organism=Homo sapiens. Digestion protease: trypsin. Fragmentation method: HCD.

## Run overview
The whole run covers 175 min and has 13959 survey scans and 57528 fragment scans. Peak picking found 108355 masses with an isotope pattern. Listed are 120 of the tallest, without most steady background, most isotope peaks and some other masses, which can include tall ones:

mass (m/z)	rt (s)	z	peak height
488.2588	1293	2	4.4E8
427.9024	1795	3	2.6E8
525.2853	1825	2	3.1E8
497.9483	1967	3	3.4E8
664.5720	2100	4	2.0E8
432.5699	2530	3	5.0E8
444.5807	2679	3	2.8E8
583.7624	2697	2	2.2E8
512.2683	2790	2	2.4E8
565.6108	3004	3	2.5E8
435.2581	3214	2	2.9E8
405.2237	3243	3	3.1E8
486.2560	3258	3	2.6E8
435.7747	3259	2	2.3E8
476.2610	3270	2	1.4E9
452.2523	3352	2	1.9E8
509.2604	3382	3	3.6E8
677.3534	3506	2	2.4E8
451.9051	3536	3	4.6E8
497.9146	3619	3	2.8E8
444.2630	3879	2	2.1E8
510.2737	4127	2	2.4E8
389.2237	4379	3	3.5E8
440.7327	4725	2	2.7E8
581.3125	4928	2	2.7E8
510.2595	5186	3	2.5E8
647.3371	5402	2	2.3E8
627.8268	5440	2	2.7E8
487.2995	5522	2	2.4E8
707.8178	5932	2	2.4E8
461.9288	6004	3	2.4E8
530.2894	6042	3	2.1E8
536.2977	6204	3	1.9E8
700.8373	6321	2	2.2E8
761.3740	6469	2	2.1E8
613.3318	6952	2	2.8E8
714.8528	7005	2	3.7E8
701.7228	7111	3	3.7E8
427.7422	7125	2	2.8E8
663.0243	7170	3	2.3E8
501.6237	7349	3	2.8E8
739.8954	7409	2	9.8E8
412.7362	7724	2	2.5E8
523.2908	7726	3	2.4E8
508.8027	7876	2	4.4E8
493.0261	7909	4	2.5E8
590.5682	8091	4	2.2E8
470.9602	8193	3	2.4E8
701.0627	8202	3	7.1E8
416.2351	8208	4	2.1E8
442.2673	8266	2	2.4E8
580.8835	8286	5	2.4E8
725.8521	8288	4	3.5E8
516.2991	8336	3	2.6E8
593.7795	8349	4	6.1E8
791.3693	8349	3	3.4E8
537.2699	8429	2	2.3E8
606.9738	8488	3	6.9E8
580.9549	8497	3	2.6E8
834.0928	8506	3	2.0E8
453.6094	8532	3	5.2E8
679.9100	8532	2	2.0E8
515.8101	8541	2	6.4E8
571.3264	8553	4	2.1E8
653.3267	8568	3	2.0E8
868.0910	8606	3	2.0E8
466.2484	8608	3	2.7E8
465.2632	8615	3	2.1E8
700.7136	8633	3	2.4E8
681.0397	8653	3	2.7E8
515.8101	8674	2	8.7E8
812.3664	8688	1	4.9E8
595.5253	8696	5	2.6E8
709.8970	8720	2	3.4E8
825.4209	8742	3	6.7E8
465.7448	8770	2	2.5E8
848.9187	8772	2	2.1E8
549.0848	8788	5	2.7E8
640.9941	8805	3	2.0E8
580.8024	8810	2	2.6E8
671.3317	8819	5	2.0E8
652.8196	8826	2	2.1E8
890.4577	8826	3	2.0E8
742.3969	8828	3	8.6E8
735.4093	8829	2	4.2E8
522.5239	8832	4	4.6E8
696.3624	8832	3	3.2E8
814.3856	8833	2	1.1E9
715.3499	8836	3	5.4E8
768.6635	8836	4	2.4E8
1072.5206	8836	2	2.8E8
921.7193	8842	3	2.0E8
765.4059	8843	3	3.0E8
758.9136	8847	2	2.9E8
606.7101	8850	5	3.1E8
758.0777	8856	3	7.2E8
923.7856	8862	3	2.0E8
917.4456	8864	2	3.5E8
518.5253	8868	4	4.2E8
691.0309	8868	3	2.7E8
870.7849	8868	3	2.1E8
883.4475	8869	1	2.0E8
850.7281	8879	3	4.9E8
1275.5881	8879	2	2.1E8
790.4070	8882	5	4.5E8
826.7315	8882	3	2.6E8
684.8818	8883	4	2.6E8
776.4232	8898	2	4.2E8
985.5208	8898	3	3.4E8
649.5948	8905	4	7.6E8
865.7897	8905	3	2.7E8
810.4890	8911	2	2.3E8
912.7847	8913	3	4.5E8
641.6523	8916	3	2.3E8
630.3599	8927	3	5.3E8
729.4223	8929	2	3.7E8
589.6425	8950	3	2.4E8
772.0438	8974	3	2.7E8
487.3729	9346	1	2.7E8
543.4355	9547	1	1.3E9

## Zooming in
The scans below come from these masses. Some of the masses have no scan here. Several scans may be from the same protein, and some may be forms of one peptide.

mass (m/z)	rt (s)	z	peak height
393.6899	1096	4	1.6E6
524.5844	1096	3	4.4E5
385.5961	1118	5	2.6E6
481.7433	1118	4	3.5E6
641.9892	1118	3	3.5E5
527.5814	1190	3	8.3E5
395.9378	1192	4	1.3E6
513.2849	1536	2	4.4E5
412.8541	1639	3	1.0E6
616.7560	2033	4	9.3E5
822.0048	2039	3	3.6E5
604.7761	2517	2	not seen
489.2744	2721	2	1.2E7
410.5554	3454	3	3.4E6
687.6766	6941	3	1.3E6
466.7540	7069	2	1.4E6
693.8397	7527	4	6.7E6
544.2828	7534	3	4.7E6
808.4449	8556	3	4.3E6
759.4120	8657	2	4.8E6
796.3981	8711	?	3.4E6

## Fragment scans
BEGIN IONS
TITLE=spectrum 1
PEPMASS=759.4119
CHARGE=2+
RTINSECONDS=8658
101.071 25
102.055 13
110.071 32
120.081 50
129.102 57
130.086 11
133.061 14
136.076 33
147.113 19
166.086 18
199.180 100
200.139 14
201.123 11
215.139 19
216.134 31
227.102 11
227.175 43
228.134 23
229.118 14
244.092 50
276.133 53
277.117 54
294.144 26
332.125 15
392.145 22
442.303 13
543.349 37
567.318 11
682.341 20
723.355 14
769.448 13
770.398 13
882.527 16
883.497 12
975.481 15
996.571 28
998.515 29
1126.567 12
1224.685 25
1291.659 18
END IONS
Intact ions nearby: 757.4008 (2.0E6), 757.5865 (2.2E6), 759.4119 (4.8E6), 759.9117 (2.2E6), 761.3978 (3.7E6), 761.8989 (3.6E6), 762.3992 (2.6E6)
Rank 1: LLSKTPELNLDQF, probability 99%
Protein: Calnexin (CANX, P27824)
Fragment matches: 166.086 is y1, 294.144 is y2, 975.481 is y8, 1291.659 is y11, 227.175 is b2, 442.303 is b4, 543.349 is b5, 769.448 is b7, 882.527 is b8, 996.571 is b9, 1224.685 is b11, 276.133 is y2-H2O, 277.117 is y2-NH3, 392.145 is y3-NH3, 199.180 is a2, 200.139 is int. LN-CO, 201.123 is int. LS, 216.134 is int. SK, 227.102 is int. PE, 228.134 is int. LN, 229.118 is int. LD, 244.092 is int. DQ, 682.341 is int. PELNLD, 101.071 is imm Q, 102.055 is imm E, 120.081 is imm F

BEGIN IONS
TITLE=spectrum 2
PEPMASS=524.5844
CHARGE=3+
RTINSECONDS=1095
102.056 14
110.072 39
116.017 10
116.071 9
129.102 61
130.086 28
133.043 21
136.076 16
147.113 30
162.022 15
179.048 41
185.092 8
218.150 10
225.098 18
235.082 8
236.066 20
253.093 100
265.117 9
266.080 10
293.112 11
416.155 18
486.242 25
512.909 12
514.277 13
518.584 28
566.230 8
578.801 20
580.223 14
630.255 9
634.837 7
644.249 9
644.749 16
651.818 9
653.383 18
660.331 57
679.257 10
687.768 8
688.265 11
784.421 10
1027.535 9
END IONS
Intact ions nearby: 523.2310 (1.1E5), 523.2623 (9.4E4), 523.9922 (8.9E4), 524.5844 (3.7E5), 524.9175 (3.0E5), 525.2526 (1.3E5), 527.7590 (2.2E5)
Rank 1: DHYEATAMHRAAAK, probability 99%
Protein: 26S proteasome non-ATPase regulatory subunit 10 (PSMD10, O75832)
Fragment matches: 147.113 is y1, 218.150 is y2, 653.383 is y6, 784.421 is y7, 1027.535 is y10, 514.277 is y10++, 578.801 is y11++, 660.331 is y12++, 486.242 is y13+++, 253.093 is b2, 416.155 is b3, 129.102 is y1-H2O, 130.086 is y1-NH3, 651.818 is y12-NH3++, 235.082 is b2-H2O, 225.098 is a2, 518.584 is precursor-H2O+++, 265.117 is int. YE-CO, 293.112 is int. YE, 102.056 is imm E, 110.072 is imm H, 136.076 is imm Y

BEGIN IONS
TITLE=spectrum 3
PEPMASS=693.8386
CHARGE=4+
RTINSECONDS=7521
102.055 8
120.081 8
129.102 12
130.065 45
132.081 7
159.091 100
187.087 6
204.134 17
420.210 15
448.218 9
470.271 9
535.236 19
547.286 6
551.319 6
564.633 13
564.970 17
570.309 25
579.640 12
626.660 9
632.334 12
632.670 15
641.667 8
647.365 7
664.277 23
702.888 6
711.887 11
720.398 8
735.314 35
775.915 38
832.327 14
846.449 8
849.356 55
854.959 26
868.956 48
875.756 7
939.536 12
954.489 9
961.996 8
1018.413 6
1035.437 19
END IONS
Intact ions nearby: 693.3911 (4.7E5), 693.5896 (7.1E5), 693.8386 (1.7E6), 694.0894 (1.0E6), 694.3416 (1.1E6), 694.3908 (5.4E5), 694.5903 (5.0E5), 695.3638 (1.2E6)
Rank 1: GDILRIRDKPEEQWWNAEDSEGK picked at isotope +1, probability 99%
Protein: Adapter molecule crk (CRK, P46108)
Fragment matches: 204.134 is y2, 420.210 is y4, 535.236 is y5, 664.277 is y6, 735.314 is y7, 849.356 is y8, 1035.437 is y9, 939.536 is b8, 470.271 is b8++, 647.365 is b11++, 711.887 is b12++, 775.915 is b13++, 868.956 is b14++, 579.640 is b14+++, 961.996 is b15++, 641.667 is b15+++, 875.756 is b22+++, 129.102 is y1-H2O, 832.327 is y8-NH3, 1018.413 is y9-NH3, 702.888 is b12-H2O++, 102.055 is imm E, 159.091 is imm W

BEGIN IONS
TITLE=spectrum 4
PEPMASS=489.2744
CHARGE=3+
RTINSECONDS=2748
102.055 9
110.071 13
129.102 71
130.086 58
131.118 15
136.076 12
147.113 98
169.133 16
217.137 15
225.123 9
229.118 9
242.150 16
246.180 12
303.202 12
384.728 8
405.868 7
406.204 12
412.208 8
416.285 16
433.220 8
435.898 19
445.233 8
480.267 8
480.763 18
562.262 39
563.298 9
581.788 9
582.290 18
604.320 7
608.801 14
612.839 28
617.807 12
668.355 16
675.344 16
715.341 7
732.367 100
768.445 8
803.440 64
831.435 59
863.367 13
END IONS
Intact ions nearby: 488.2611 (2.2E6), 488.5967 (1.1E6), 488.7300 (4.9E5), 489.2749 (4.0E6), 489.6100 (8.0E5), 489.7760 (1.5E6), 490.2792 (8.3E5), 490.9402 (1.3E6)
Rank 1: LQVEEVHQLSRK, probability 90%
Protein: Diablo IAP-binding mitochondrial protein (DIABLO, Q9NR28)
Fragment matches: 147.113 is y1, 768.445 is y6, 384.728 is y6++, 563.298 is y9++, 612.839 is y10++, 242.150 is b2, 129.102 is y1-H2O, 130.086 is y1-NH3, 604.320 is y10-NH3++, 668.355 is y11-NH3++, 225.123 is b2-NH3, 102.055 is imm E, 110.071 is imm H
Another precursor seems to contribute: RFEELGVK [z=2] - 246.180 is y2, 303.202 is y3, 416.285 is y4, 433.220 is b3, 562.262 is b4, 675.344 is b5, 732.367 is b6, 831.435 is b7

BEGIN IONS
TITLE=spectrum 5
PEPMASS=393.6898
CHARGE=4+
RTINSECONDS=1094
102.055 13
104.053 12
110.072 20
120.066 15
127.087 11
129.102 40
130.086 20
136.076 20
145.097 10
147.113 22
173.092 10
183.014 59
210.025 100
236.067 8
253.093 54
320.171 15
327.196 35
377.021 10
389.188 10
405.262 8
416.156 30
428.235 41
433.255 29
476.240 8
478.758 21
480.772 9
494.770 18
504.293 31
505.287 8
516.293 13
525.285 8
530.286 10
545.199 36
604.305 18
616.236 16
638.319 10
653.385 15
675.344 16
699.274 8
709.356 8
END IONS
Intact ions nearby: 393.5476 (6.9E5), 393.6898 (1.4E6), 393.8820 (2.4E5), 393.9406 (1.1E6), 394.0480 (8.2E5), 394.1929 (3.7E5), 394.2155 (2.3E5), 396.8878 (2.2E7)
Same neutral mass as scan 2, in a different charge state and at about the same time. The peaks in common include scan 2's b2, b3, y1 and y6.
Rank 1: DHYEATAMHRAAAK, probability 99%
Protein: 26S proteasome non-ATPase regulatory subunit 10 (PSMD10, O75832)
Fragment matches: 147.113 is y1, 145.097 is y3++, 653.385 is y6, 327.196 is y6++, 428.235 is y8++, 478.758 is y9++, 253.093 is b2, 416.156 is b3, 545.199 is b4, 616.236 is b5, 129.102 is y1-H2O, 130.086 is y1-NH3, 699.274 is b6-H2O, 389.188 is precursor-H2O++++, 173.092 is int. AT, 102.055 is imm E, 104.053 is imm M, 110.072 is imm H, 136.076 is imm Y

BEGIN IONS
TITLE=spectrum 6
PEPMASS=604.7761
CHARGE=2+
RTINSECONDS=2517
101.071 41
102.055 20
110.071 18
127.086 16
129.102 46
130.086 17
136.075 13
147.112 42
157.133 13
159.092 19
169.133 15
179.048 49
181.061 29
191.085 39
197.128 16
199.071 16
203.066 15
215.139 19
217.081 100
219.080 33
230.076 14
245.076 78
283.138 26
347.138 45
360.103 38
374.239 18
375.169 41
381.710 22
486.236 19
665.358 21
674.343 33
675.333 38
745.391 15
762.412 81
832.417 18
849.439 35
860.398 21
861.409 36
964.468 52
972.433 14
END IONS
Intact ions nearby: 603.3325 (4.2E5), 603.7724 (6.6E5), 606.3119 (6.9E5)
Rank 1: DEDSPYQNIK, probability 99%
Protein: Spermine synthase (SMS, P52788)
Fragment matches: 147.112 is y1, 374.239 is y3, 665.358 is y5, 762.412 is y6, 381.710 is y6++, 849.439 is y7, 964.468 is y8, 245.076 is b2, 360.103 is b3, 129.102 is y1-H2O, 130.086 is y1-NH3, 745.391 is y6-NH3, 832.417 is y7-NH3, 217.081 is a2, 203.066 is int. DS, 101.071 is imm Q, 102.055 is imm E, 136.075 is imm Y

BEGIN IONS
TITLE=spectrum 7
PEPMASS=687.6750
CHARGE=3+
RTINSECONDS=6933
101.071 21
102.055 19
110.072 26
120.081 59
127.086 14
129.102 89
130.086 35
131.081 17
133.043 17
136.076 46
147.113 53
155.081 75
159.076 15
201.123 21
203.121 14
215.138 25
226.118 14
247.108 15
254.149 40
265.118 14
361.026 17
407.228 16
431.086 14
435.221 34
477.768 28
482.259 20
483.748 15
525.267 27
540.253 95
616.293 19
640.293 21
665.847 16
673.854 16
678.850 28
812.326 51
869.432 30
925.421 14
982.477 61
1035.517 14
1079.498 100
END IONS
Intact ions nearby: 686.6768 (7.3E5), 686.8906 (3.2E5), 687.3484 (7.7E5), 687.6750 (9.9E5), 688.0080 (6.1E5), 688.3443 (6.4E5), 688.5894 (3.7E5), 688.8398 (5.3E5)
Rank 1: PGVIDSKGDIPGLGDDGYGTK, probability 99%
Protein: Isoform 3 of Disks large homolog 2 (DLG2, Q15700-3) (or a close relative)
Fragment matches: 147.113 is y1, 525.267 is y5, 640.293 is y6, 925.421 is y9, 1079.498 is y11, 540.253 is y11++, 982.477 is y20++, 155.081 is b2, 254.149 is b3, 482.259 is b5, 869.432 is b9, 435.221 is b9++, 129.102 is y1-H2O, 130.086 is y1-NH3, 127.086 is a2, 131.081 is int. GT-CO, 159.076 is int. GT, 136.076 is imm Y

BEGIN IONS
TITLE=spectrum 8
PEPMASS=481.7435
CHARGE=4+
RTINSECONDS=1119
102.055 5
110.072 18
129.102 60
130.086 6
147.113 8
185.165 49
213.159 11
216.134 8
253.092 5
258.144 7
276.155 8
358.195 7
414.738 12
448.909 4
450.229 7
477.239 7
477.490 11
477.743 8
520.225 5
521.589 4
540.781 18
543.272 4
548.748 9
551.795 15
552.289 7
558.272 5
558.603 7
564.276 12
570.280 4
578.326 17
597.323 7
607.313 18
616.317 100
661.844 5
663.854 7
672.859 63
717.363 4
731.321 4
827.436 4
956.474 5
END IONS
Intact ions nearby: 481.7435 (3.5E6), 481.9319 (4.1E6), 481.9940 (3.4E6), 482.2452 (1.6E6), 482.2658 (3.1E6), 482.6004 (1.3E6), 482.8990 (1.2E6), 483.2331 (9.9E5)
Rank 1: SKEEQELHDIHSTRSK, probability 99%
Protein: Neuronal membrane glycoprotein M6-a (GPM6A, P51674)
Fragment matches: 147.113 is y1, 578.326 is y5, 358.195 is y6++, 414.738 is y7++, 540.781 is y9++, 597.323 is y10++, 661.844 is y11++, 570.280 is y14+++, 216.134 is b2, 731.321 is b6, 548.748 is b9++, 564.276 is b14+++, 129.102 is y1-H2O, 130.086 is y1-NH3, 717.363 is y12-NH3++, 477.239 is precursor-H2O++++, 477.490 is precursor-NH3++++, 102.055 is imm E, 110.072 is imm H, 477.743 is precursor-NH3++++ 13C

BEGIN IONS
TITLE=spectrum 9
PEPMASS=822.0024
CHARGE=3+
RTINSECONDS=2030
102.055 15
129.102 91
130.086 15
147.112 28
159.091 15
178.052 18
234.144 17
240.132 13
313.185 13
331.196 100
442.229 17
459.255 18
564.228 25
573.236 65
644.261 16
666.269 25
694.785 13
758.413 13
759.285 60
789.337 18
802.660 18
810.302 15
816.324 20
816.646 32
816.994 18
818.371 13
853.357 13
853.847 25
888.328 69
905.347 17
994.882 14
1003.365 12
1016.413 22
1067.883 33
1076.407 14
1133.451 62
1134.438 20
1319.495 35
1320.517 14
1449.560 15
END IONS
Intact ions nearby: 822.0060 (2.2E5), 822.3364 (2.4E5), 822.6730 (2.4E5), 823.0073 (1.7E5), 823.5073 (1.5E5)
Rank 1: RGADEDDEKEWGDDEEEQPSK, probability 99%
Protein: Spliceosome associated factor 3, U4/U6 recycling protein (SART3, Q15020)
Fragment matches: 147.112 is y1, 234.144 is y2, 331.196 is y3, 459.255 is y4, 1133.451 is y10, 853.357 is y14++, 644.261 is b6, 759.285 is b7, 888.328 is b8, 1016.413 is b9, 573.236 is b10++, 666.269 is b11++, 694.785 is b12++, 1003.365 is b17++, 129.102 is y1-H2O, 130.086 is y1-NH3, 313.185 is y3-H2O, 442.229 is y4-NH3, 564.228 is b10-H2O++, 816.324 is precursor-NH3+++, 102.055 is imm E, 159.091 is imm W

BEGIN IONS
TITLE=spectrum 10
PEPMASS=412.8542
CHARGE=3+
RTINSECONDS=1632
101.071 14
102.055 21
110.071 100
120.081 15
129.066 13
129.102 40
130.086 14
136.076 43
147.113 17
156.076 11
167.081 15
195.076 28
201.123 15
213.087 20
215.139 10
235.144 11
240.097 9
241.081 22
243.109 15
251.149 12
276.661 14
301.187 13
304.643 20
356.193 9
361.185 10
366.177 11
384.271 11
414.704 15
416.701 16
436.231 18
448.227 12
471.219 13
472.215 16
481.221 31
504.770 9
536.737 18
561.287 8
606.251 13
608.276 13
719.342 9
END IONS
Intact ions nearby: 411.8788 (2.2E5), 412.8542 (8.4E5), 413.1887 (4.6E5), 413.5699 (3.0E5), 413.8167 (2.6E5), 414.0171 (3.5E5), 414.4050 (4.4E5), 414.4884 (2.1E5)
Rank 1: EEQELHDIHS, probability 99%
Protein: Neuronal membrane glycoprotein M6-a (GPM6A, P51674)
Fragment matches: 243.109 is y2, 356.193 is y3, 471.219 is y4, 608.276 is y5, 304.643 is y5++, 361.185 is y6++, 416.701 is y7-H2O++, 481.221 is y8-NH3++, 241.081 is b2-H2O, 102.055 is a1, 366.177 is int. LHD, 101.071 is imm Q, 110.071 is imm H

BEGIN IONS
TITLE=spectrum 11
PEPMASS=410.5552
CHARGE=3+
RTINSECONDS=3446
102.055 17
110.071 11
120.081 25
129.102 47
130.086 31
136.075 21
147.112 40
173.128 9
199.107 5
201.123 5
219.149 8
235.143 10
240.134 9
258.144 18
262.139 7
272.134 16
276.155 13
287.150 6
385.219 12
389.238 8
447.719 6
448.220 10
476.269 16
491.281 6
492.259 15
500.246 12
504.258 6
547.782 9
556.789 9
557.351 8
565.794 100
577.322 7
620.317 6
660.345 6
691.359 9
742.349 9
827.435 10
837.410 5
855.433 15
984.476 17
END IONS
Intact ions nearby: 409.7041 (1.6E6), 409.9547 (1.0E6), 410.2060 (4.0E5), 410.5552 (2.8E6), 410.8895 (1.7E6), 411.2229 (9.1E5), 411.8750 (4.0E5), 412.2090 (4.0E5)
Rank 1: VFRYSTSLEK, probability 99%
Protein: Spliceosome associated factor 3, U4/U6 recycling protein (SART3, Q15020)
Fragment matches: 147.112 is y1, 276.155 is y2, 389.238 is y3, 476.269 is y4, 577.322 is y5, 492.259 is y8++, 565.794 is y9++, 129.102 is y1-H2O, 130.086 is y1-NH3, 258.144 is y2-H2O, 556.789 is y9-H2O++, 219.149 is a2, 173.128 is int. SL-CO, 201.123 is int. SL, 102.055 is imm E, 120.081 is imm F, 136.075 is imm Y

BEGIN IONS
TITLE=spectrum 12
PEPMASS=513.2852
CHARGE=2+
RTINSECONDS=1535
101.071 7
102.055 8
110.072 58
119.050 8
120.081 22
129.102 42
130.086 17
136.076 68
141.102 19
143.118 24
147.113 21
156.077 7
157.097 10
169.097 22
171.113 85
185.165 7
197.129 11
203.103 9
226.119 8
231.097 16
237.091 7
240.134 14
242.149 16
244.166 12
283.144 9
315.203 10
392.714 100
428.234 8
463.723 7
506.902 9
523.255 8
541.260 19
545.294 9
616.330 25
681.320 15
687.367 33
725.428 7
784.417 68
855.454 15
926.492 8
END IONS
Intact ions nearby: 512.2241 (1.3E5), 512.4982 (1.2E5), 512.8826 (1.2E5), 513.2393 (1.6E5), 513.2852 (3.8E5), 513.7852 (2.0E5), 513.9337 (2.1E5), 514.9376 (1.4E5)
Rank 1: VAAPAATEAPK, probability 99%
Protein: Spliceosome associated factor 3, U4/U6 recycling protein (SART3, Q15020)
Fragment matches: 147.113 is y1, 244.166 is y2, 315.203 is y3, 545.294 is y5, 616.330 is y6, 687.367 is y7, 784.417 is y8, 392.714 is y8++, 855.454 is y9, 428.234 is y9++, 926.492 is y10, 171.113 is b2, 242.149 is b3, 129.102 is y1-H2O, 130.086 is y1-NH3, 143.118 is a2, 141.102 is int. AP-CO, 169.097 is int. AP, 203.103 is int. TE-CO, 231.097 is int. TE, 240.134 is int. AAP, 541.260 is int. PAATEA, 102.055 is imm E

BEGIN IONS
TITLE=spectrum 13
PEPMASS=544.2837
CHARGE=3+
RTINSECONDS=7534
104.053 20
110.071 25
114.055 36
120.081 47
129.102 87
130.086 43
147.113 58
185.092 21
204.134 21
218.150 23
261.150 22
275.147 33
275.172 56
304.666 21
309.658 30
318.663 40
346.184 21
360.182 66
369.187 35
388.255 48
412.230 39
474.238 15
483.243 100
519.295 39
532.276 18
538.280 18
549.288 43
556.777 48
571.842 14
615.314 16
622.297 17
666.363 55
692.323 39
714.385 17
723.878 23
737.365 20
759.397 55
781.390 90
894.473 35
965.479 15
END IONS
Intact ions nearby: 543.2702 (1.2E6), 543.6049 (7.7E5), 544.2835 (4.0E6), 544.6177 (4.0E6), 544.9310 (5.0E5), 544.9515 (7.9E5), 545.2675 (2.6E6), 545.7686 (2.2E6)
Rank 1: (+42.01)-AAARHSTLDFMLGAK, probability 99%
Protein: Spermine synthase (SMS, P52788)
Fragment matches: 147.113 is y1, 218.150 is y2, 275.172 is y3, 388.255 is y4, 519.295 is y5, 666.363 is y6, 781.390 is y7, 894.473 is y8, 723.878 is y13++, 759.397 is y14++, 114.055 is b1, 185.092 is b2, 412.230 is b4, 549.288 is b5, 275.147 is b5++, 318.663 is b6++, 737.365 is b7, 369.187 is b7++, 965.479 is b9, 483.243 is b9++, 556.777 is b10++, 622.297 is b11++, 129.102 is y1-H2O, 130.086 is y1-NH3, 309.658 is b6-H2O++, 360.182 is b7-H2O++, 474.238 is b9-H2O++, 538.280 is precursor-H2O+++, 104.053 is imm M, 110.071 is imm H, 120.081 is imm F

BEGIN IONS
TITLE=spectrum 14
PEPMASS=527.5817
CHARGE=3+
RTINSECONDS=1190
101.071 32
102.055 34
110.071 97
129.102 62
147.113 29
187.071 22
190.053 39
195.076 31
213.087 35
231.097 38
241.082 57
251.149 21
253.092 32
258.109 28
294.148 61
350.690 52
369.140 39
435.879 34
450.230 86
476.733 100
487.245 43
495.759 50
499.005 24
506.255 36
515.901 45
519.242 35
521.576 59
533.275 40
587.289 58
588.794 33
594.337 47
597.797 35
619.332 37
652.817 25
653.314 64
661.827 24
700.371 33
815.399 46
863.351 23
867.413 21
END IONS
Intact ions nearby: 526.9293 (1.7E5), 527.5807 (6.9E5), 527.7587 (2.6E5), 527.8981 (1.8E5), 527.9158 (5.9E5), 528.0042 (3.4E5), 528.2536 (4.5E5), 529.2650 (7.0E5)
Relative to scan 10, the neutral mass is about 344.18 Da heavier. Shifted by that mass, divided by the ion's charge: scan 10's y2 to 587.289 (y5 here), y3 to 700.371 (y6 here), y4 to 815.399 (y7 here), y5++ to 476.733 (y8++ here), y6++ to 533.275 (y9++ here).
Rank 1: EEQELHDIHSTRS, probability 99%
Protein: Neuronal membrane glycoprotein M6-a (GPM6A, P51674)
Fragment matches: 450.230 is y4, 587.289 is y5, 294.148 is y5++, 700.371 is y6, 350.690 is y6++, 815.399 is y7, 476.733 is y8++, 533.275 is y9++, 597.797 is y10++, 661.827 is y11++, 588.794 is y10-H2O++, 652.817 is y11-H2O++, 653.314 is y11-NH3++, 241.082 is b2-H2O, 369.140 is b3-H2O, 863.351 is b7-H2O, 102.055 is a1, 231.097 is a2, 521.576 is precursor-H2O+++, 251.149 is int. LH, 253.092 is int. HD, 258.109 is int. EQ, 101.071 is imm Q, 110.071 is imm H

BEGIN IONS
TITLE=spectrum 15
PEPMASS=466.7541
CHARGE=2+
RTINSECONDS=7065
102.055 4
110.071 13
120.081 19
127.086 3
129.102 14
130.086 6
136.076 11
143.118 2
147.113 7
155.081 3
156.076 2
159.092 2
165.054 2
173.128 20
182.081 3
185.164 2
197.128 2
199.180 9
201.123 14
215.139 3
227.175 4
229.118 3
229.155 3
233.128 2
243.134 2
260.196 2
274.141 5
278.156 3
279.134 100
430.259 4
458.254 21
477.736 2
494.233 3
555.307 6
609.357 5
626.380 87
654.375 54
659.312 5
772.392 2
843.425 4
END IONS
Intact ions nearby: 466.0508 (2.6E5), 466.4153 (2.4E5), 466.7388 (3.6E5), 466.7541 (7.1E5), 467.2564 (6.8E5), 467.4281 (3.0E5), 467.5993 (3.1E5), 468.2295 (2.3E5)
Rank 1: RGMIPVPY, probability 95%
Protein: Adapter molecule crk (CRK, P46108)
Fragment matches: 182.081 is y1, 279.134 is y2, 458.254 is b4, 555.307 is b5, 278.156 is b5++, 654.375 is b6, 430.259 is a4, 626.380 is a6, 197.128 is int. PV, 136.076 is imm Y

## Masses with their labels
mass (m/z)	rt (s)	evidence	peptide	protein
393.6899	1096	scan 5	DHYEATAMHRAAAK	PSMD10
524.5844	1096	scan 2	DHYEATAMHRAAAK	PSMD10
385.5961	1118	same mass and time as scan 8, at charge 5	SKEEQELHDIHSTRSK	GPM6A
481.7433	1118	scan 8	SKEEQELHDIHSTRSK	GPM6A
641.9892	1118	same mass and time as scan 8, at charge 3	SKEEQELHDIHSTRSK	GPM6A
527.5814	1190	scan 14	EEQELHDIHSTRS	GPM6A
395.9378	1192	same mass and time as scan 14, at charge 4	EEQELHDIHSTRS	GPM6A
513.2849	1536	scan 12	VAAPAATEAPK	SART3
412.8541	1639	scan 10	EEQELHDIHS	GPM6A
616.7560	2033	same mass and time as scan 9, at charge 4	RGADEDDEKEWGDDEEEQPSK	SART3
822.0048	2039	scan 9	RGADEDDEKEWGDDEEEQPSK	SART3
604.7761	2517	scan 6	DEDSPYQNIK	SMS
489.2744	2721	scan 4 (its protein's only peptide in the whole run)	LQVEEVHQLSRK	DIABLO (rests on one peptide)
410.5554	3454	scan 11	VFRYSTSLEK	SART3
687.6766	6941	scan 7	PGVIDSKGDIPGLGDDGYGTK	DLG2 (or a close relative)
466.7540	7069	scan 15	RGMIPVPY	CRK
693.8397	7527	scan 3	GDILRIRDKPEEQWWNAEDSEGK picked at isotope +1	CRK
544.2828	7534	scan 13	(+42.01)-AAARHSTLDFMLGAK	SMS
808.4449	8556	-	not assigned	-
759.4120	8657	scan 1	LLSKTPELNLDQF	CANX
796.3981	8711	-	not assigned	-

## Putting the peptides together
- Scans 3 and 15: 2 peptides of Adapter molecule crk (CRK, P46108). These scans cover residues 156-186 of its 304 residues.
- Scans 6 and 13: 2 peptides of Spermine synthase (SMS, P52788). These scans cover residues 2-16 and 142-151 of its 366 residues.
- Scans 8, 10 and 14: 3 peptides of Neuronal membrane glycoprotein M6-a (GPM6A, P51674). These scans cover residues 256-271 of its 278 residues.
- Scans 9, 11 and 12: 3 peptides of Spliceosome associated factor 3, U4/U6 recycling protein (SART3, Q15020). These scans cover residues 623-643, 791-800 and 940-950 of its 963 residues.